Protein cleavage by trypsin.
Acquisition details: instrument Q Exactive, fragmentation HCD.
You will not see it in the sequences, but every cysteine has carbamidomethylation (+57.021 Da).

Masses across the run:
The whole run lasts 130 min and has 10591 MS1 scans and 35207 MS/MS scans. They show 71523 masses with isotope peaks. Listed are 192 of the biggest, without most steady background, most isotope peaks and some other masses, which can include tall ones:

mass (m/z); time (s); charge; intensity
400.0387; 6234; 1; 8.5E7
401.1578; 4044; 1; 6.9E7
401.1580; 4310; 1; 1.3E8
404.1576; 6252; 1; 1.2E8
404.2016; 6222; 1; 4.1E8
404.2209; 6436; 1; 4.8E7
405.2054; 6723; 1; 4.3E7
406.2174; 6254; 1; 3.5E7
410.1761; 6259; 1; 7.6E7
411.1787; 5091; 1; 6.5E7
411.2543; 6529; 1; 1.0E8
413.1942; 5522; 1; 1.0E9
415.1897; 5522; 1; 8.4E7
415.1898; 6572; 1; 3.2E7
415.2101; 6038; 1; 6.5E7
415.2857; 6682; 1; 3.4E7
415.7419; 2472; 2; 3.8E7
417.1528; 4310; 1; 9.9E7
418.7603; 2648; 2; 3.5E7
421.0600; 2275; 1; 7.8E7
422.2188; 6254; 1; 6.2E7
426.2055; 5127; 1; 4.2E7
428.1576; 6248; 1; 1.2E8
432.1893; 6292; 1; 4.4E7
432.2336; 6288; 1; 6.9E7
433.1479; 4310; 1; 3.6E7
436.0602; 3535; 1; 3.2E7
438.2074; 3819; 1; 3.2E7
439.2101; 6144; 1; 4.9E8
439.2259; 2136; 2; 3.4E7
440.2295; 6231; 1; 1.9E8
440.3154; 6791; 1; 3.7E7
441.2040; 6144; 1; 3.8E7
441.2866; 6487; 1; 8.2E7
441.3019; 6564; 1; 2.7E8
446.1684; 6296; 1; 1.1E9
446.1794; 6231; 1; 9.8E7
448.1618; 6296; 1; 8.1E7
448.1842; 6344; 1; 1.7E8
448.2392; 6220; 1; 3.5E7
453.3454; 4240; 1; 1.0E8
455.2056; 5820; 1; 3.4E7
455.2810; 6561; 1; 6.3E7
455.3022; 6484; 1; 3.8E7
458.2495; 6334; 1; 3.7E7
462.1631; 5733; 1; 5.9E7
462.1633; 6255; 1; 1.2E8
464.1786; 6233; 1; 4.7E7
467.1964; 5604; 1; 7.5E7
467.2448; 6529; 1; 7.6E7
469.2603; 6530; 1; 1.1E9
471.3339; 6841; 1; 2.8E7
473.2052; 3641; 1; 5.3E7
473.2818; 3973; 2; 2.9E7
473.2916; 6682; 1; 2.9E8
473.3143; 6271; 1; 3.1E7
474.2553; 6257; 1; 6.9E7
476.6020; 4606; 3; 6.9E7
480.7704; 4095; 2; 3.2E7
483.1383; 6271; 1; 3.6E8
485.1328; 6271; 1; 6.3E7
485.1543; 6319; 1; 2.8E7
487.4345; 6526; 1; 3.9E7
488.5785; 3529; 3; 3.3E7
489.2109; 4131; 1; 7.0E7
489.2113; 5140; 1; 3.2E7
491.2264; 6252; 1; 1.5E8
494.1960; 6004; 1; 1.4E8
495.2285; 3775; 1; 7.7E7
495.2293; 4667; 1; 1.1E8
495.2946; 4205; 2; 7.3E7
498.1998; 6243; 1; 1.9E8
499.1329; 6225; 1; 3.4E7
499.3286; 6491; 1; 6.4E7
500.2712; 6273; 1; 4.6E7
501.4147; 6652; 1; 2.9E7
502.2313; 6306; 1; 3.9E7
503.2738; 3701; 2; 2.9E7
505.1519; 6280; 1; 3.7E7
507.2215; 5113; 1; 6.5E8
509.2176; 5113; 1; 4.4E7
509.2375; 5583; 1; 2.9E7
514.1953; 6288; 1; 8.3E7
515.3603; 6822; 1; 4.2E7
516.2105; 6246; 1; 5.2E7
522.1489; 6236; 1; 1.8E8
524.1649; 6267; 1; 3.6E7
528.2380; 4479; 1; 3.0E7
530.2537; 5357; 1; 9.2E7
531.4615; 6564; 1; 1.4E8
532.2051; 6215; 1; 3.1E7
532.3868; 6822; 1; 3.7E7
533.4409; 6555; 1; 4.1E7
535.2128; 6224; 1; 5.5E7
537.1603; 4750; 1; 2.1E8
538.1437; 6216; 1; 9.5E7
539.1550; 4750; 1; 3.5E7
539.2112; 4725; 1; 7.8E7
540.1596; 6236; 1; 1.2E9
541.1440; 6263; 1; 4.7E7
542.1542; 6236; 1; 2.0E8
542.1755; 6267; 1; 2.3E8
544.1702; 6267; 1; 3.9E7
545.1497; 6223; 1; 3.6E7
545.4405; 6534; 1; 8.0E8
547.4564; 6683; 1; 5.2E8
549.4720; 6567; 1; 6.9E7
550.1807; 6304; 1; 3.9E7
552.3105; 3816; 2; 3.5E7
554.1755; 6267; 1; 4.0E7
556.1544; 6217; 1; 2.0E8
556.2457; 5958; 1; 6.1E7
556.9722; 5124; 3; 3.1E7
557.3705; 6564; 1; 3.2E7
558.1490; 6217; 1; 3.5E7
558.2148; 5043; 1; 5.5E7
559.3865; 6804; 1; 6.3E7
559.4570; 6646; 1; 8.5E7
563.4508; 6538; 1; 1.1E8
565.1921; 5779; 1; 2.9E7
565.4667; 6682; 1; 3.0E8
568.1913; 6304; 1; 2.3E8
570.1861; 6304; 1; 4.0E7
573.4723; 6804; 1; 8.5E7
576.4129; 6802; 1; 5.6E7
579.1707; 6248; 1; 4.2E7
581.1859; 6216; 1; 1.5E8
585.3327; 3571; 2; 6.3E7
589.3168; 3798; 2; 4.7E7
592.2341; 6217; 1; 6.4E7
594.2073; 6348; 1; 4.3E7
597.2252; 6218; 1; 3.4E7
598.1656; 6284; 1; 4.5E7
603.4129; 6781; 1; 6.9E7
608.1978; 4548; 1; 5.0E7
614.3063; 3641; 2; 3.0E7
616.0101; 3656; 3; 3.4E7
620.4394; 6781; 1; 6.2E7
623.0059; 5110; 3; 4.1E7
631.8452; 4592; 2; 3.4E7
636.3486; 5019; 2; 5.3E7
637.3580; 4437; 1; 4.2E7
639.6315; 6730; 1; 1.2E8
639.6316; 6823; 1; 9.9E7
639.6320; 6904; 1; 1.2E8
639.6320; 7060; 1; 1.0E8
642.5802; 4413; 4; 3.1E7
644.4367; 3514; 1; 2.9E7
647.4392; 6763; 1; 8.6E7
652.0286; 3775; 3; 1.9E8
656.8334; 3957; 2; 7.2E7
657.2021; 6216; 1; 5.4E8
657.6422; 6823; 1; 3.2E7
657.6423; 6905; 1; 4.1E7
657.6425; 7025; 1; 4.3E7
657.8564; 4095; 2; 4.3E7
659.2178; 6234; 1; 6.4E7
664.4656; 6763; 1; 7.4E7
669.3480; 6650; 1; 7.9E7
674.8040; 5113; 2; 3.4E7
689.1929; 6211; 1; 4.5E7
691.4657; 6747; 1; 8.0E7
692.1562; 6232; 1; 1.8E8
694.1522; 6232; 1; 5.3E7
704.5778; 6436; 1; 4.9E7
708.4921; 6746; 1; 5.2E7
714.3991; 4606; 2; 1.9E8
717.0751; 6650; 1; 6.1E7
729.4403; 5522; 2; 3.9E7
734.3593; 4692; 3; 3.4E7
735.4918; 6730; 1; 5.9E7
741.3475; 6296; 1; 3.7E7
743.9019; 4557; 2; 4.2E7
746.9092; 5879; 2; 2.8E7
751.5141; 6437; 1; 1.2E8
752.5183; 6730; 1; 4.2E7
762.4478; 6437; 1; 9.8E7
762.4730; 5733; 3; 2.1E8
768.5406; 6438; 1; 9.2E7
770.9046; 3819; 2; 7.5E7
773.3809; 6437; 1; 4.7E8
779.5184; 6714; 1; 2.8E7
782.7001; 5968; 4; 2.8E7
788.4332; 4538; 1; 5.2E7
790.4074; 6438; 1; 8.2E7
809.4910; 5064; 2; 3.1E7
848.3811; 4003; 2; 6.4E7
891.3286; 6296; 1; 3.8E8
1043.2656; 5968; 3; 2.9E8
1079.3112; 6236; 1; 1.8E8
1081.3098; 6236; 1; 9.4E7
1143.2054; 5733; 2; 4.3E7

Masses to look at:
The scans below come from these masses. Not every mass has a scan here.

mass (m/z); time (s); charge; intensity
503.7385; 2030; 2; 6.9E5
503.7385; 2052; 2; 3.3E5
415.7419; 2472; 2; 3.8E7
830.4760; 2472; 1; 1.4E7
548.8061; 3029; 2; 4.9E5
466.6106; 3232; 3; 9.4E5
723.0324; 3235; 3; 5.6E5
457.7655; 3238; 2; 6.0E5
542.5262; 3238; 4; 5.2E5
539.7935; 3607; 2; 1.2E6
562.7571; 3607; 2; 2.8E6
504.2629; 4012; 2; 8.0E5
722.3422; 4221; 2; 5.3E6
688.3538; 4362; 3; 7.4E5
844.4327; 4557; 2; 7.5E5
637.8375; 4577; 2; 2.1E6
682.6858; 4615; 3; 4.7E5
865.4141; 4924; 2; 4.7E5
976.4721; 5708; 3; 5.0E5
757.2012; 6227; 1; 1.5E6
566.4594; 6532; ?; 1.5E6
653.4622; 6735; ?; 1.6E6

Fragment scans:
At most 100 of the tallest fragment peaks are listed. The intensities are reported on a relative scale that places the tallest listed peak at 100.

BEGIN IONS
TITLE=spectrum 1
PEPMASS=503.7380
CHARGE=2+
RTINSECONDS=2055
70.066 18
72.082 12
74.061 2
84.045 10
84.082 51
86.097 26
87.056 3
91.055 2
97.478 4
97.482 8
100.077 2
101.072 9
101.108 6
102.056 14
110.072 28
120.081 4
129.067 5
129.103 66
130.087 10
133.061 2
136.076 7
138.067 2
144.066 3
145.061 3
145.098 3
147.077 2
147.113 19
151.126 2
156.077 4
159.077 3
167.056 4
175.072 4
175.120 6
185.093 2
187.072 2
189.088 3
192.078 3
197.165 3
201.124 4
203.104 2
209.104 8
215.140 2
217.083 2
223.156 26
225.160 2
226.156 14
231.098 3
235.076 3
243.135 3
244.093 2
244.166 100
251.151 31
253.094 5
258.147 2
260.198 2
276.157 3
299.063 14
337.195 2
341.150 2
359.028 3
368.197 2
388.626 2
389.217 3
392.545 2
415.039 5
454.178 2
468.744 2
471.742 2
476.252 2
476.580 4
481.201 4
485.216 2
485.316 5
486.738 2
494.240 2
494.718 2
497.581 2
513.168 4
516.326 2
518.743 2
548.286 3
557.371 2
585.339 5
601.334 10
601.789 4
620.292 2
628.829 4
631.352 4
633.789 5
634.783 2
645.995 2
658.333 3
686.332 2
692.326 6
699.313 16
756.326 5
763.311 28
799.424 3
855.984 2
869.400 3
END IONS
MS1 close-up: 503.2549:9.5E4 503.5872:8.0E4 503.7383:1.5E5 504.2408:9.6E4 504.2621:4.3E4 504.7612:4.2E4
Possible identities:
1) HISM(ox)YDPK (confidence 0.98)
Explained peaks: imm(P) 70.066, imm(K-NH3) 84.082, imm(L/I) 86.097, imm(K) 101.108, imm(H) 110.072, y1-H2O 129.103, y1-NH3 130.087, imm(Y) 136.076, y1 147.113, a2 223.156, y2-H2O 226.156, y2 244.166, b2 251.151, precursor-CH4SO++ 471.742, b4 485.216, int SM(ox)YD 513.168, y6-CH4SO 692.326, b6-CH4SO 699.313, y6 756.326, b6 763.311

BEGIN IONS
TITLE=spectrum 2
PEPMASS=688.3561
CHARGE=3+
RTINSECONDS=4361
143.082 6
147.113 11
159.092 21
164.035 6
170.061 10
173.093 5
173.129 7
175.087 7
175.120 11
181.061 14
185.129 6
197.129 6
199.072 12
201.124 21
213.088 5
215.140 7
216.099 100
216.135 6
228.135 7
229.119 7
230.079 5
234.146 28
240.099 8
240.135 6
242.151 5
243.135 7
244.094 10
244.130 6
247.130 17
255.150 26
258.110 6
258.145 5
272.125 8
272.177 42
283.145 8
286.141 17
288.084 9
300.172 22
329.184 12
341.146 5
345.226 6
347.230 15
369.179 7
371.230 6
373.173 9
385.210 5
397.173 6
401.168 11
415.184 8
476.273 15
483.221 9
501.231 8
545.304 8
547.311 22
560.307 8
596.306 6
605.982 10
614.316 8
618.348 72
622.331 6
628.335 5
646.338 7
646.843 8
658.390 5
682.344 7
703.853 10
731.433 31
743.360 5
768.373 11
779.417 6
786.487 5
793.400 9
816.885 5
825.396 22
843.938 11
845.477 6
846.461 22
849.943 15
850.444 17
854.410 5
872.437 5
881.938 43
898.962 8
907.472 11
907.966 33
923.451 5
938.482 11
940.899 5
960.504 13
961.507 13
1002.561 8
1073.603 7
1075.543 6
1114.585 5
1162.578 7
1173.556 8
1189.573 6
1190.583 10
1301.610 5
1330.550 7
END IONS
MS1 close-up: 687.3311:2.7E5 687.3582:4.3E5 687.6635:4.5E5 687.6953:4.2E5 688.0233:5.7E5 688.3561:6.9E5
Possible identities:
1) WLLNEDAM(ox)ATDKLAEGIR picked at isotope +1 (confidence 0.90)
Explained peaks: imm(W) 159.092, y1 175.120, int AEG-H2O 240.099, int AEG 258.110, a2 272.177, b2 300.172, y3 345.226, y5 545.304, y12++ 646.338, y12++ iso1 646.843, y6 658.390, precursor-NH3+++ 682.344, y13++ 703.853, y14++ 768.373, y7 786.487, y15-CH4SO++ 793.400, y15-NH3++ 816.885, y15++ 825.396, y16-CH4SO++ 849.943, y16-CH4SO++ iso1 850.444, y16++ 881.938, y17++ 938.482, y9 1002.561, y10 1073.603

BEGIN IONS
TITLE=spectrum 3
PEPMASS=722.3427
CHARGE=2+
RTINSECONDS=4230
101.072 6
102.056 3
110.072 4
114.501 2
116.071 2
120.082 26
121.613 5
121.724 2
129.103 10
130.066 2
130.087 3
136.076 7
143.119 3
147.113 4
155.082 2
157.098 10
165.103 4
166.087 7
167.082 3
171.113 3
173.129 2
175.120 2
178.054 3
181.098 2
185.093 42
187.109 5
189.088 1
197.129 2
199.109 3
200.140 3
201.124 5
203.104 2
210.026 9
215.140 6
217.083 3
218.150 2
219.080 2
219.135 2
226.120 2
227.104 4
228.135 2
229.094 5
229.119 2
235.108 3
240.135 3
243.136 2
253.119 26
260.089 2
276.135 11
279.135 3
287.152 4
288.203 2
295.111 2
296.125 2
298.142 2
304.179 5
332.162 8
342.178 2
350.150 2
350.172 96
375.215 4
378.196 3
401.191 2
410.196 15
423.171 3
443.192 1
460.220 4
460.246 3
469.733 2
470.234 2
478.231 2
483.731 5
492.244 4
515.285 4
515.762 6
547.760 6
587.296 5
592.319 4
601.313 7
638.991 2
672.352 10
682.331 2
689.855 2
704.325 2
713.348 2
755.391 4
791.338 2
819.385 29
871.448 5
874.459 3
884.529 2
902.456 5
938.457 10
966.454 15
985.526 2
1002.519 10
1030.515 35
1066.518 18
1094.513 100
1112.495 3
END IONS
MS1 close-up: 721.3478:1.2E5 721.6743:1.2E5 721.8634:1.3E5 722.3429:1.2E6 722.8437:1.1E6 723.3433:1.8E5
Possible identities:
1) FRAPEAM(ox)FQPSF (confidence 0.99)
Explained peaks: imm(Q) 101.072, imm(E) 102.056, imm(F) 120.082, int PS-CO 157.098, y1 166.087, int PS-H2O 167.082, int PS 185.093, int PE-CO 199.109, int AM(ox) 219.080, int QP 226.120, int PE 227.104, y2-H2O 235.108, y2 253.119, int FQ 276.135, b2-NH3 287.152, int M(ox)F 295.111, int APE 298.142, b2 304.179, y3-H2O 332.162, y3 350.172, b3 375.215, b7-H2O++ 401.191, b7++ 410.196, int M(ox)FQ 423.171, y4-H2O 460.220, y4 478.231, b8++ 483.731, b9++ 547.760, b5 601.313, b6 672.352, b7-CH4SO 755.391, b7 819.385, b8-CH4SO 902.456, a8 938.457, b8 966.454, b9-CH4SO 1030.515, a9 1066.518, b9 1094.513

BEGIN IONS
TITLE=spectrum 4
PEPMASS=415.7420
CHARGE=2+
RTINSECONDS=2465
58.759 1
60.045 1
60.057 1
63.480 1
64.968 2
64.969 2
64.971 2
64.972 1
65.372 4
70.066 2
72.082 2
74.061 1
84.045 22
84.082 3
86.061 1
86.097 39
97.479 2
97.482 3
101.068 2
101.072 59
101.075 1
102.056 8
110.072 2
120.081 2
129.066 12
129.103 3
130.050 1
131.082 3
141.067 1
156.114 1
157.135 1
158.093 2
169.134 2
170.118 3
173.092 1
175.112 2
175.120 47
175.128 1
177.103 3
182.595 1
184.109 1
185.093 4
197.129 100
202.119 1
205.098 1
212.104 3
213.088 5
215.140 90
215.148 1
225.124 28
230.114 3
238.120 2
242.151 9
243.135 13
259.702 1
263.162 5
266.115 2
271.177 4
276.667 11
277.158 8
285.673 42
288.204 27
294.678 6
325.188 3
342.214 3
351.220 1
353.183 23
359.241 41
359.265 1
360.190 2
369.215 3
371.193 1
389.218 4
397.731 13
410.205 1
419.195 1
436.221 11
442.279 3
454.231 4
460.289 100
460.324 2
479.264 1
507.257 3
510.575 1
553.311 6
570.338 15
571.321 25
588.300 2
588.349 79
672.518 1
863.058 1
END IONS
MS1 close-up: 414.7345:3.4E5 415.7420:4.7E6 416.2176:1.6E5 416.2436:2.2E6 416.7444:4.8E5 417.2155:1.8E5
Possible identities:
1) EIQTAIR (confidence 0.98)
Explained peaks: imm(T) 74.061, imm(E-H2O) 84.045, imm(L/I) 86.097, imm(Q) 101.072, a1 102.056, y1-NH3 158.093, int TA 173.092, y1 175.120, int QT-CO 202.119, int QT-H2O 212.104, a2 215.140, b2-H2O 225.124, int QT 230.114, int IQ 242.151, b2 243.135, y2-NH3 271.177, y5-H2O++ 285.673, y2 288.204, y5++ 294.678, y3-NH3 342.214, y6++ 351.220, b3-H2O 353.183, y3 359.241, b3 371.193, y4-H2O 442.279, b4-H2O 454.231, y4 460.289, y5-H2O 570.338, y5-NH3 571.321, y5 588.349

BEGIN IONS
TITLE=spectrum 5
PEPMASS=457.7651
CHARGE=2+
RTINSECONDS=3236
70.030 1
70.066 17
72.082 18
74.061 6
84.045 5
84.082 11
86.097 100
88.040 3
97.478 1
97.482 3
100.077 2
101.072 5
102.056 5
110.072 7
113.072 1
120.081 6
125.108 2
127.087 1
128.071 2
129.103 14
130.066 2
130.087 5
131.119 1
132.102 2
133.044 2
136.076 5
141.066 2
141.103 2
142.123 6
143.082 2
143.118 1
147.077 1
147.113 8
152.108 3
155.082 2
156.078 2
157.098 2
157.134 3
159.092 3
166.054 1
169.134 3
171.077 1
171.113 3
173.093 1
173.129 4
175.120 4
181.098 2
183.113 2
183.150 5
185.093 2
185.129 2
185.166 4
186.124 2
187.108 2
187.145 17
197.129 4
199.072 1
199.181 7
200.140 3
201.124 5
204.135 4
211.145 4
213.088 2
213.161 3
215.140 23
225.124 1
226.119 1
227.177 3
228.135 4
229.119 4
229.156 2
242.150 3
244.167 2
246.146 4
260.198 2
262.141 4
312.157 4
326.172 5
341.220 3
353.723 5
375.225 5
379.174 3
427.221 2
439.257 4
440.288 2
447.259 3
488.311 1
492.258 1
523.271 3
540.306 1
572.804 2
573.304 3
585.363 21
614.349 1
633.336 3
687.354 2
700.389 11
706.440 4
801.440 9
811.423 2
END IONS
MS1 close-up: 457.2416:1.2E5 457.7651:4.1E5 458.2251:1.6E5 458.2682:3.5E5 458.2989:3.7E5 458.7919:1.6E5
Possible identities:
1) LTDPIIDK (confidence 0.99)
Explained peaks: imm(P) 70.066, imm(T) 74.061, imm(K-NH3) 84.082, imm(L/I) 86.097, imm(D) 88.040, y1-H2O 129.103, y1-NH3 130.087, y1 147.113, int PI-CO 183.150, int DP-CO 185.093, a2 187.145, b2-H2O 197.129, int II-CO 199.181, int ID-CO 201.124, int PI 211.145, int DP 213.088, b2 215.140, int II 227.177, int ID 229.119, y2 262.141, b3-H2O 312.157, int DPI 326.172, y3 375.225, b4 427.221, int DPII 439.257, y4 488.311, b5 540.306, y5 585.363, y6 700.389, y7 801.440

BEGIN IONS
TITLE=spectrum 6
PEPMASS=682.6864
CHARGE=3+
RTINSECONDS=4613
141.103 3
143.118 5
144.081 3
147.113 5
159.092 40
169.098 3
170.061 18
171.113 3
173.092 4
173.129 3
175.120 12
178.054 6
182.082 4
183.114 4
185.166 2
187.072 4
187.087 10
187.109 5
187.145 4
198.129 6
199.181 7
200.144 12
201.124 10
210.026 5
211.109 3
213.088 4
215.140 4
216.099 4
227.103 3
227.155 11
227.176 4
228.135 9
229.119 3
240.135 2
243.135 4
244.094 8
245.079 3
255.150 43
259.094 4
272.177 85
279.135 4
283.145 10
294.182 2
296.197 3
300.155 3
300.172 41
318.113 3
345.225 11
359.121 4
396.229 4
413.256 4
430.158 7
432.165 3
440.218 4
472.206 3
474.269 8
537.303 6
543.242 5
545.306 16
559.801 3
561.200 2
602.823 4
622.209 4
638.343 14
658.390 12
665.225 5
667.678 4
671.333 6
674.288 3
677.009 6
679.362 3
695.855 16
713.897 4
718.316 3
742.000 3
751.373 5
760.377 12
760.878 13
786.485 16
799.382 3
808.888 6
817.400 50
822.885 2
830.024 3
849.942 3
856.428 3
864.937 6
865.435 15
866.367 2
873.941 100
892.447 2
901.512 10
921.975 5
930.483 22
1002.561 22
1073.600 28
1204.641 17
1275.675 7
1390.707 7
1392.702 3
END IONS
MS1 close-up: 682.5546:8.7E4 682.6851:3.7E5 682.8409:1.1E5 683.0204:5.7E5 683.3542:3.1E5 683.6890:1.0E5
Possible identities:
1) WLLNEDAMATDKLAEGIR (confidence 0.99)
Explained peaks: int GI-CO 143.118, imm(W) 159.092, int GI 171.113, int AT 173.092, y1 175.120, int DA 187.072, int LL-CO 199.181, int NE-CO 216.099, int LL 227.176, int LN 228.135, int NE 244.094, int ED 245.079, a2 272.177, int EGI 300.155, b2 300.172, int DAM 318.113, y3 345.225, int NED 359.121, b3 413.256, int NEDA 430.158, int LNED 472.206, y4 474.269, y10++ 537.303, y5 545.306, y11++ 602.823, y12++ 638.343, y6 658.390, precursor-NH3+++ 677.009, y13++ 695.855, b13++ 751.373, y14++ 760.377, y14++ iso1 760.878, y7 786.485, y15-NH3++ 808.888, y15++ 817.400, y16-H2O++ 864.937, y16-NH3++ 865.435, y16++ 873.941, y8 901.512, y17-NH3++ 921.975, y17++ 930.483, y9 1002.561, y10 1073.600, y11 1204.641, y12 1275.675, y13 1390.707

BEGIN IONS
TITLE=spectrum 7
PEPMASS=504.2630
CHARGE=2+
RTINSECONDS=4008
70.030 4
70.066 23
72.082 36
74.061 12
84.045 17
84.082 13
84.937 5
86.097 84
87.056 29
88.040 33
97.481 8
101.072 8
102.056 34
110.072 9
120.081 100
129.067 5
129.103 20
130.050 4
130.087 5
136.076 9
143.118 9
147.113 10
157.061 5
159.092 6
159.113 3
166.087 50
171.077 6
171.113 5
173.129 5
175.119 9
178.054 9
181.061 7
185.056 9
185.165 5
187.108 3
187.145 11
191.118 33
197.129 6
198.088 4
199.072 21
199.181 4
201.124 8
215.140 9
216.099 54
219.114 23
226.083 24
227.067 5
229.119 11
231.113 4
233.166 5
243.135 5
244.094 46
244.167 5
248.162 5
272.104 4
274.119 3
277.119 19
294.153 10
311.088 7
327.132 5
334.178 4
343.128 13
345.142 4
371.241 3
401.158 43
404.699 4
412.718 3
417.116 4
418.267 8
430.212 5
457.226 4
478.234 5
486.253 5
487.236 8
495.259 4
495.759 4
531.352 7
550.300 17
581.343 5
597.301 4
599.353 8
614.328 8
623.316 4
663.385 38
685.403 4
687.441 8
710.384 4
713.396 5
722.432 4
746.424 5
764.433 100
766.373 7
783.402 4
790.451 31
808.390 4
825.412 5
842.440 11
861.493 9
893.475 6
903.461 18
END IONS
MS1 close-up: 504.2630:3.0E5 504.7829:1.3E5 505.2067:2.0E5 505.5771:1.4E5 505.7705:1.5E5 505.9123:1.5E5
Possible identities:
1) NETLRVEF (confidence 0.99)
Explained peaks: imm(V) 72.082, imm(T) 74.061, imm(E-H2O) 84.045, imm(L/I) 86.097, a1 87.056, imm(E) 102.056, imm(F) 120.081, y1 166.087, int TL-CO 187.145, int TL-H2O 197.129, int VE-CO 201.124, int TL 215.140, a2 216.099, b2-H2O 226.083, b2-NH3 227.067, int VE 229.119, b2 244.094, y2-H2O 277.119, b3-H2O 327.132, b3 345.142, int TLR 371.241, b7-H2O++ 412.718, precursor-H2O++ 495.259, precursor-H2O++ iso1 495.759, y4 550.300, b5-NH3 597.301, b5 614.328, y5 663.385, a6 685.403, b6 713.396, y6-H2O 746.424, y6 764.433, b7-NH3 825.412, b7 842.440, y7 893.475

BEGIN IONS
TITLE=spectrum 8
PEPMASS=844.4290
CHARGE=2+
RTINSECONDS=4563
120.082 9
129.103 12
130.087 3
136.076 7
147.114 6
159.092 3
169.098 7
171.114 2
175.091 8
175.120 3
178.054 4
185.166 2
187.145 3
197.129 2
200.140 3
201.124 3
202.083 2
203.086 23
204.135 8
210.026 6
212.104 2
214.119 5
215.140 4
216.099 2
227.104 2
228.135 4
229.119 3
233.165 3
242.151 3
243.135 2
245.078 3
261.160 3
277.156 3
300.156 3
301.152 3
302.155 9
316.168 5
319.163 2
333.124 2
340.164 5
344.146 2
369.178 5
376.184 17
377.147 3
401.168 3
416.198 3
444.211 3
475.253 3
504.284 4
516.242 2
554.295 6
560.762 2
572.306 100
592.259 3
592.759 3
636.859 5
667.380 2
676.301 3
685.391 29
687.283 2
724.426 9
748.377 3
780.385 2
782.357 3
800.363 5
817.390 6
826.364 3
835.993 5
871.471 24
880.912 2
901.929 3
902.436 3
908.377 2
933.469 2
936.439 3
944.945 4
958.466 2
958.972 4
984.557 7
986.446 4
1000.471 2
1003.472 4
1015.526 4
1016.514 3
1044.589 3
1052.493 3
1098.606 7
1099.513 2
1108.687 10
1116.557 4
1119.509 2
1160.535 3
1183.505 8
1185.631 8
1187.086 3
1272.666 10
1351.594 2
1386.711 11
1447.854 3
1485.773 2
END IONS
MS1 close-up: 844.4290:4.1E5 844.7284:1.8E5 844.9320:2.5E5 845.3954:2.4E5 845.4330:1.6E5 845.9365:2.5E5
Possible identities:
1) MAVNSSNLWLPVGDGK (confidence 0.99)
Explained peaks: y1-H2O 129.103, y1-NH3 130.087, y1 147.114, imm(W) 159.092, int AV 171.114, a2 175.091, int PV 197.129, int NL-CO 200.140, int NS 202.083, b2 203.086, y2 204.135, int VN 214.119, int NL 228.135, y3-H2O 301.152, b3 302.155, y3 319.163, int PVGD 369.178, y4 376.184, b4 416.198, y5 475.253, y6-H2O 554.295, y6 572.306, y7-H2O 667.380, y7 685.391, b7-NH3 687.283, b8-NH3 800.363, b8 817.390, y8 871.471, y9 984.557, b9-NH3 986.446, b9 1003.472, y10 1098.606, b10 1116.557, y11 1185.631, y12 1272.666, y13 1386.711, y14 1485.773

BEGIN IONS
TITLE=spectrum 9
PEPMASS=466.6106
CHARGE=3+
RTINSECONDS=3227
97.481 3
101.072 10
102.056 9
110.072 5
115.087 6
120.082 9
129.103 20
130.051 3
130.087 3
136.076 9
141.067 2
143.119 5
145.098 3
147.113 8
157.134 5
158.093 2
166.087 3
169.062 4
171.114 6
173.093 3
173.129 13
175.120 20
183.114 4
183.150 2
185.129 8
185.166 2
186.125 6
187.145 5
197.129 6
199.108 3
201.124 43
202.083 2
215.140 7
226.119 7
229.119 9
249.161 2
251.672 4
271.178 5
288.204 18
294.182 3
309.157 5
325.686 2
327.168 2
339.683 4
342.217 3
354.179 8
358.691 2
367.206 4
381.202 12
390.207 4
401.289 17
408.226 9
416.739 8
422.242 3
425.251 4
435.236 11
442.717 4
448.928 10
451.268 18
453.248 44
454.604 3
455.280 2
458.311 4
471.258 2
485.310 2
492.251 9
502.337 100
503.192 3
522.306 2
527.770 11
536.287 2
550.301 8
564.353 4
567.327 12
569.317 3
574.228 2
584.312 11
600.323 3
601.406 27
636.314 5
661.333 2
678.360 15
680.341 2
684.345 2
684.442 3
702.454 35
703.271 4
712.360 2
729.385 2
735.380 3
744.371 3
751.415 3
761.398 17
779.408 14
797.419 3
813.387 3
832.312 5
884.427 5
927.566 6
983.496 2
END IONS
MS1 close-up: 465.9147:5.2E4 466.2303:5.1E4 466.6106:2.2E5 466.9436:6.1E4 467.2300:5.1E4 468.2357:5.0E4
Possible identities:
1) EGGKVPQTVTLIR (confidence 0.99)
Explained peaks: imm(Q) 101.072, a1 102.056, y1-NH3 158.093, b2-H2O 169.062, int TV-CO 173.129, y1 175.120, int TV-H2O 183.114, int GK 186.125, int TL-CO 187.145, int VP 197.129, int TV 201.124, int TL 215.140, int PQ 226.119, y4++ 251.672, y2-NH3 271.178, y2 288.204, int PQT-H2O 309.157, int PQT 327.168, b7-H2O++ 339.683, int GGKV 342.217, b4-H2O 354.179, b8-H2O++ 390.207, y3 401.289, b5-H2O 453.248, y8-H2O++ 455.280, b5 471.258, y4-NH3 485.310, y4 502.337, b6-H2O 550.301, y5 601.406, b7-H2O 678.360, y6-H2O 684.442, y6 702.454, b8-H2O 779.408, b8 797.419, y8 927.566

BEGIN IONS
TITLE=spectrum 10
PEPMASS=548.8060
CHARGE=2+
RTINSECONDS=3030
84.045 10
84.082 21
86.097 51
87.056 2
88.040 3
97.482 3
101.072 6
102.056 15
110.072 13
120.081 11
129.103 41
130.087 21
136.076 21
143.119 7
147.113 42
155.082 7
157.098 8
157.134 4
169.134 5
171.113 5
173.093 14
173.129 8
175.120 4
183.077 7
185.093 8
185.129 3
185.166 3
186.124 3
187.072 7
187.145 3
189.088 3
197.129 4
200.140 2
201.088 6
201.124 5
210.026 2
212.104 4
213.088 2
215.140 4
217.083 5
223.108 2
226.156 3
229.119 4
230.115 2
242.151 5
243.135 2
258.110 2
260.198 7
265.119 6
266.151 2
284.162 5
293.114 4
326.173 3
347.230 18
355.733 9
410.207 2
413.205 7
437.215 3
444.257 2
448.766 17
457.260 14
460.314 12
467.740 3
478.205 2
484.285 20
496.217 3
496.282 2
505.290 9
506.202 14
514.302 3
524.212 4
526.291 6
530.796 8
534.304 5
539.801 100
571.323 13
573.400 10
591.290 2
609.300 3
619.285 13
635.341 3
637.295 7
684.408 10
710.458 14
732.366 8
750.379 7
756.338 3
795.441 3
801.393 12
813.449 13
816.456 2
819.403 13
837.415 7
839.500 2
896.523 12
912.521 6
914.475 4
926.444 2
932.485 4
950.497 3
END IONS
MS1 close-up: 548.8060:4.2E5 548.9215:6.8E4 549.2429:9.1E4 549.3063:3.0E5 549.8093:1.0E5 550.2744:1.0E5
Possible identities:
1) EAGEHLISIK (confidence 0.99)
Explained peaks: imm(E-H2O) 84.045, imm(K-NH3) 84.082, imm(L/I) 86.097, a1 102.056, imm(H) 110.072, y1-H2O 129.103, y1-NH3 130.087, y1 147.113, a2 173.093, int IS-CO 173.129, b2-H2O 183.077, int GE 187.072, b2 201.088, int IS 201.124, a3 230.115, b3 258.110, y2 260.198, y3 347.230, y6++ 355.733, b8-H2O++ 410.207, int GEHL 437.215, y8++ 448.766, y4 460.314, y9++ 484.285, a5 496.217, b5-H2O 506.202, b5 524.212, precursor-H2O++ 539.801, y5 573.400, a6 609.300, b6-H2O 619.285, b6 637.295, y6 710.458, b7-H2O 732.366, b7 750.379, b8-H2O 819.403, b8 837.415, y7 839.500, y8 896.523, b9-H2O 932.485, b9 950.497

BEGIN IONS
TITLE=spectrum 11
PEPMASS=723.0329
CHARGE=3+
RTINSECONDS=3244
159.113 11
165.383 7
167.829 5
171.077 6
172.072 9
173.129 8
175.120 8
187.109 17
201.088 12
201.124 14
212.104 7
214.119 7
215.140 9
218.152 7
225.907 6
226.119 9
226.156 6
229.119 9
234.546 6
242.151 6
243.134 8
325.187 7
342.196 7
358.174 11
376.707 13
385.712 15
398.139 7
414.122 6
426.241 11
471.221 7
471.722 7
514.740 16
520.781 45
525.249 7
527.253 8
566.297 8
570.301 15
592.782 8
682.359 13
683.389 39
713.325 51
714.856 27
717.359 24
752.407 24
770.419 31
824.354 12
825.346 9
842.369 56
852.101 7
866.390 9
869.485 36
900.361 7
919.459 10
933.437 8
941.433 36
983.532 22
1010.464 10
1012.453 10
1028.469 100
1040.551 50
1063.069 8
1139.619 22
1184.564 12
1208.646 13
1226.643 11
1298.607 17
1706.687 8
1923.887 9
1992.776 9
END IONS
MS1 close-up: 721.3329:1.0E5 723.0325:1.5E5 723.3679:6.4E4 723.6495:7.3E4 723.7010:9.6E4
Possible identities:
1) RGDQLLSVNGVSVEGENHEK (confidence 0.99)
Explained peaks: int SV-CO 159.113, int NG 172.072, int LS-CO 173.129, int SV 187.109, int LS 201.124, int VN 214.119, int VE 229.119, int QL 242.151, b6++ 342.196, int SVNG 358.174, b7-H2O++ 376.707, b7++ 385.712, b8-H2O++ 426.241, y8++ 471.221, y8++ iso1 471.722, y9++ 514.740, b10++ 520.781, y4 527.253, b5 570.301, y11++ 592.782, b6 683.389, y6 713.325, precursor-NH3+++ 717.359, b7-H2O 752.407, b7 770.419, y7-H2O 824.354, y7-NH3 825.346, y7 842.369, b8 869.485, y8 941.433, b9 983.532, y9-H2O 1010.464, y9 1028.469, b10 1040.551, b11 1139.619, y11 1184.564, b12-H2O 1208.646, b12 1226.643, y12 1298.607

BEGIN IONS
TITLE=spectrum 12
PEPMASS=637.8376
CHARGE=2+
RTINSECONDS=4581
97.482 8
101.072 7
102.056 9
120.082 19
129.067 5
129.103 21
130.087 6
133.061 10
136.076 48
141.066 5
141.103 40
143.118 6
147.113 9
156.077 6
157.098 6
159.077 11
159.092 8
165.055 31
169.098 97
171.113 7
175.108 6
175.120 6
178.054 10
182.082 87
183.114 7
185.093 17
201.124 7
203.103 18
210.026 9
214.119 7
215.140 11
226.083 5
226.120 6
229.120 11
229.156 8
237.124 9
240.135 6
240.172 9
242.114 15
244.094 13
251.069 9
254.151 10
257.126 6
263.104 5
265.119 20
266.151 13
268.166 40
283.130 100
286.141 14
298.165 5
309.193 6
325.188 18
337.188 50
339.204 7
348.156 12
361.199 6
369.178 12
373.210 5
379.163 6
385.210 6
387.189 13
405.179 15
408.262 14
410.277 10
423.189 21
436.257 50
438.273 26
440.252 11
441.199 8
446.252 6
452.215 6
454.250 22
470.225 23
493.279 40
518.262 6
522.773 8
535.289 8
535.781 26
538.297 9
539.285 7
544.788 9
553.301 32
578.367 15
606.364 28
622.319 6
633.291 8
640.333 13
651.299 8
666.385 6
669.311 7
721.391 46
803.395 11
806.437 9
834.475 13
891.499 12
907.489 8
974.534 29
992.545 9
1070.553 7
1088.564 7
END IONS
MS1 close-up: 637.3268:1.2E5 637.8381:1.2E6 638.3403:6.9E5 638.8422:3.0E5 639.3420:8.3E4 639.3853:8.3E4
Possible identities:
1) PAPAVGIDLGTTY (confidence 0.99)
Explained peaks: int VG-CO 129.103, imm(Y) 136.076, int GT-H2O 141.066, a2 141.103, int AV-CO 143.118, int VG 157.098, int GT 159.077, b2 169.098, int AV 171.113, int TT-CO 175.108, y1 182.082, int TT-H2O 185.093, int ID-CO 201.124, int TT 203.103, int ID 229.120, int APA 240.135, y2-H2O 265.119, b3 266.151, int PAV 268.166, y2 283.130, int GID 286.141, a4 309.193, int PAVG 325.188, b4 337.188, int APAV 339.204, int LGTT 373.210, int VGID 385.210, int DLGT 387.189, a5 408.262, y4-H2O 423.189, b5 436.257, int PAVGI 438.273, y4 441.199, b6 493.279, int PAVGID 553.301, a7 578.367, b7 606.364, y6-H2O 651.299, y6 669.311, b8 721.391, b9 834.475, b10 891.499, b11-H2O 974.534, b11 992.545, y11-H2O 1088.564

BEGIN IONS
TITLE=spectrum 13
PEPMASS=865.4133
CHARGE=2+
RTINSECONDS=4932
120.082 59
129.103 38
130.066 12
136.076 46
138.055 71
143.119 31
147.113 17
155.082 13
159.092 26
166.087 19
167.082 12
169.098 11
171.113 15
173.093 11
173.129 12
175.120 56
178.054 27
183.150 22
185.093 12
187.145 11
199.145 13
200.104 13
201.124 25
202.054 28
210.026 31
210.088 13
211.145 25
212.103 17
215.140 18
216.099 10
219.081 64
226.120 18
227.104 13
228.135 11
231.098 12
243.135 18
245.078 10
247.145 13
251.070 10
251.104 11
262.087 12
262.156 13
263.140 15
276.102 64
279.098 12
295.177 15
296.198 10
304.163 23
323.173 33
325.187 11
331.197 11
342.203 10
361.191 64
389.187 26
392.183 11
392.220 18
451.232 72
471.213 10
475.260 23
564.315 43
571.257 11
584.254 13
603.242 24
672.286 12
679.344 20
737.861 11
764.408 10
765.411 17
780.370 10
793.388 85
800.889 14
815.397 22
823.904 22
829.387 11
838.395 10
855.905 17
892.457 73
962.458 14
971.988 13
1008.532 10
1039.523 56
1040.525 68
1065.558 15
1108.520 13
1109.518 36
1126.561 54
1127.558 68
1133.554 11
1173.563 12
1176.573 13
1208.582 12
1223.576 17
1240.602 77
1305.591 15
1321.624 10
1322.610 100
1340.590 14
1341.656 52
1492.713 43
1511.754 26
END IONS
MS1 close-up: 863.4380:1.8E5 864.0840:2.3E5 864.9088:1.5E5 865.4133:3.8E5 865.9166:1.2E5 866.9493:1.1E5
Possible identities:
1) AM(ox)GITNSFVNDIFER (confidence 0.90)
Explained peaks: imm(F) 120.082, b2-CH4SO 155.082, y1 175.120, b3-CH4SO 212.103, b2 219.081, b3 276.102, y2 304.163, b4-CH4SO 325.187, a4 361.191, b4 389.187, y3 451.232, y4 564.315, y5 679.344, y6 793.388, y7 892.457, y8 1039.523, y8 iso1 1040.525, y9 1126.561, y9 iso1 1127.558, y10-NH3 1223.576, y10 1240.602, y11 1341.656, y13 1511.754

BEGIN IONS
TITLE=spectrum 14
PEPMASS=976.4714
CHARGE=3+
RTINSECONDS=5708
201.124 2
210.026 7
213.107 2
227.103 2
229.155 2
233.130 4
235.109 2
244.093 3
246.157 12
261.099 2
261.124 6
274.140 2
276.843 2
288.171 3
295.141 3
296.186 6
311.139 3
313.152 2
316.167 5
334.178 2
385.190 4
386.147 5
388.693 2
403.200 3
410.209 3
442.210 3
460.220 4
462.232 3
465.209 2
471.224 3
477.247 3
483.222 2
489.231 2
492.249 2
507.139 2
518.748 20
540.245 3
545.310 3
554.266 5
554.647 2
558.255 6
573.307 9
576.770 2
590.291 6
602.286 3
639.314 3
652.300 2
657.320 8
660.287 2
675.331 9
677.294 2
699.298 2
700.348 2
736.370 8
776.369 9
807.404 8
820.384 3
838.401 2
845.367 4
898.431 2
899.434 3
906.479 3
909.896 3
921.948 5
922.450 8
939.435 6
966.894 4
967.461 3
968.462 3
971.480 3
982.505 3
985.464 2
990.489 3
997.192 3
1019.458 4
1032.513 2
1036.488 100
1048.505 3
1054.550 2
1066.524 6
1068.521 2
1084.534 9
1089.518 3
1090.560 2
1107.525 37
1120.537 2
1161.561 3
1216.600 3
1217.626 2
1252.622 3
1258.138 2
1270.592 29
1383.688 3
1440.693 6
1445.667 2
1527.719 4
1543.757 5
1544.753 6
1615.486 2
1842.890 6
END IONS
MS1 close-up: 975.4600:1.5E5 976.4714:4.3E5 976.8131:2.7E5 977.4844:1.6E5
Possible identities:
1) SVSSSAGVYFVPAFSGLYAPYWQTDAR picked at isotope +1 (confidence 0.90)
Explained peaks: int PY-CO 233.130, int FS 235.109, y2 246.157, int PY 261.124, b3 274.140, int YF 311.139, int PAF 316.167, int GLY 334.178, y6++ 388.693, int PAFS 403.200, int VYF 410.209, int PAFSG 460.220, y4 462.232, y8++ 518.748, y9++ 554.266, b7-H2O 558.255, int PAFSGL 573.307, y5 590.291, b8-H2O 657.320, b8 675.331, y6 776.369, b9-H2O 820.384, b9 838.401, y16++ 921.948, y16++ iso1 922.450, y7 939.435, b10-H2O 967.461, b10-H2O iso1 968.462, y17++ 971.480, b10 985.464, y8-NH3 1019.458, y8 1036.488, b11-H2O 1066.524, b11 1084.534, y9-H2O 1089.518, y9 1107.525, b13 1252.622, y10 1270.592, y11 1383.688, y12 1440.693, y13 1527.719, b16 1543.757, b16 iso1 1544.753, y16 1842.890

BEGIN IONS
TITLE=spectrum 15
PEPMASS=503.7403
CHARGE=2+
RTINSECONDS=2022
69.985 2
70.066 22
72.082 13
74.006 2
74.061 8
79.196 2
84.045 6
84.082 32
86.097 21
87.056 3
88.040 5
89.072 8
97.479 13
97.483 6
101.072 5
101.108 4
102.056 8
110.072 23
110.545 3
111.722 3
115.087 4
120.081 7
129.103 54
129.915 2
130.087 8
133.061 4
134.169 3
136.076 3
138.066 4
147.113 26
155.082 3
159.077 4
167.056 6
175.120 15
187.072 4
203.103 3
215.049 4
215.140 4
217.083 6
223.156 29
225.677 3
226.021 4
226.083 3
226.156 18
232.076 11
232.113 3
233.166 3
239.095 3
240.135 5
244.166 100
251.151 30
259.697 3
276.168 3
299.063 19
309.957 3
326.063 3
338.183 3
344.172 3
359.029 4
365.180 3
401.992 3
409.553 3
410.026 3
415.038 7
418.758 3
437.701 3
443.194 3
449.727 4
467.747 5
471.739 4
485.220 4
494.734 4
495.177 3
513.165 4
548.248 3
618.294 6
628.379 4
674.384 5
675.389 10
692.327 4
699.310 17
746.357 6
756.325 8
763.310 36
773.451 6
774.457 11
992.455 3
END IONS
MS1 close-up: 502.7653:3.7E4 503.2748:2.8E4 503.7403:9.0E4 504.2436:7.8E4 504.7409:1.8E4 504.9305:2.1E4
Same precursor as scan 1. The peaks in common include that scan's b2, b4, b6, y1, y2 and y6.
Possible identities:
1) HISM(ox)YDPK (confidence 0.98)
Explained peaks: imm(P) 70.066, imm(K-NH3) 84.082, imm(L/I) 86.097, imm(D) 88.040, imm(K) 101.108, imm(H) 110.072, y1-H2O 129.103, y1-NH3 130.087, imm(Y) 136.076, y1 147.113, a2 223.156, y2-H2O 226.156, y2 244.166, b2 251.151, b3 338.183, precursor-CH4SO++ 471.739, b4 485.220, precursor-H2O++ 494.734, int SM(ox)YD 513.165, y6-CH4SO 692.327, b6-CH4SO 699.310, y6 756.325, b6 763.310

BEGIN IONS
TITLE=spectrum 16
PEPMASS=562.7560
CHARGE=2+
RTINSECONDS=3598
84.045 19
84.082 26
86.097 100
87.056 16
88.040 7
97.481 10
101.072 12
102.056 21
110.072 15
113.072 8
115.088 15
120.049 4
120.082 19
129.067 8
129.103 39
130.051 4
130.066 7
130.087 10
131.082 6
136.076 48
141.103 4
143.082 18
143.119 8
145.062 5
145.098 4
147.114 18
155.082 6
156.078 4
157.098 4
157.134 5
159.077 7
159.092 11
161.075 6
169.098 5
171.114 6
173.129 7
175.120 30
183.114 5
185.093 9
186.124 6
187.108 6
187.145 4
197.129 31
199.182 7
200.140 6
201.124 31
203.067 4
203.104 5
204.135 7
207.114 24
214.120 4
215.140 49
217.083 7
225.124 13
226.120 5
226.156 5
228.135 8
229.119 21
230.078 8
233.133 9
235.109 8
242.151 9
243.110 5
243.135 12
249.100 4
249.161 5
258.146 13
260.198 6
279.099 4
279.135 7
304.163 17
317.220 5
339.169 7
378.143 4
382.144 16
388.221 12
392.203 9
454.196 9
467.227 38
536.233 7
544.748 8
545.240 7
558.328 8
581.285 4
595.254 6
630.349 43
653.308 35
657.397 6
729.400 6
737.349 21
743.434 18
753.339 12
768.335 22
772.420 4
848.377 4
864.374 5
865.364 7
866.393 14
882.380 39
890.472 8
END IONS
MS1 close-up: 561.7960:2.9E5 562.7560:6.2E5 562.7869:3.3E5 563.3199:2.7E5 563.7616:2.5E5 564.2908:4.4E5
Possible identities:
1) ELNDWYER (confidence 0.95)
Explained peaks: imm(E-H2O) 84.045, imm(L/I) 86.097, imm(N) 87.056, imm(D) 88.040, a1 102.056, imm(Y) 136.076, imm(W) 159.092, y1 175.120, a2 215.140, b2-H2O 225.124, b2 243.135, y2 304.163, b3-H2O 339.169, b4-H2O 454.196, y3 467.227, y4 653.308, y5 768.335, y6-H2O 864.374, y6 882.380

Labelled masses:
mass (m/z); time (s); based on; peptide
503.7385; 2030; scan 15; HISM(ox)YDPK
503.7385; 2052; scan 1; HISM(ox)YDPK
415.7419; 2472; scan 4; EIQTAIR
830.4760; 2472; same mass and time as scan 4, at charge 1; EIQTAIR
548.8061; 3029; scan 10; EAGEHLISIK
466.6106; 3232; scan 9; EGGKVPQTVTLIR
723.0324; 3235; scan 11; RGDQLLSVNGVSVEGENHEK
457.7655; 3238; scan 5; LTDPIIDK
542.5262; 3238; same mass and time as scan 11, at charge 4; RGDQLLSVNGVSVEGENHEK
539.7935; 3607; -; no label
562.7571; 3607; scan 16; ELNDWYER
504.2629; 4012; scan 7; NETLRVEF
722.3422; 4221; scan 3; FRAPEAM(ox)FQPSF
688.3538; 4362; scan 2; WLLNEDAM(ox)ATDKLAEGIR picked at isotope +1
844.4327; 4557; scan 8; MAVNSSNLWLPVGDGK
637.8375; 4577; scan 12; PAPAVGIDLGTTY
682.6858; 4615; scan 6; WLLNEDAMATDKLAEGIR
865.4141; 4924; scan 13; AM(ox)GITNSFVNDIFER
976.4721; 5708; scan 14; SVSSSAGVYFVPAFSGLYAPYWQTDAR picked at isotope +1
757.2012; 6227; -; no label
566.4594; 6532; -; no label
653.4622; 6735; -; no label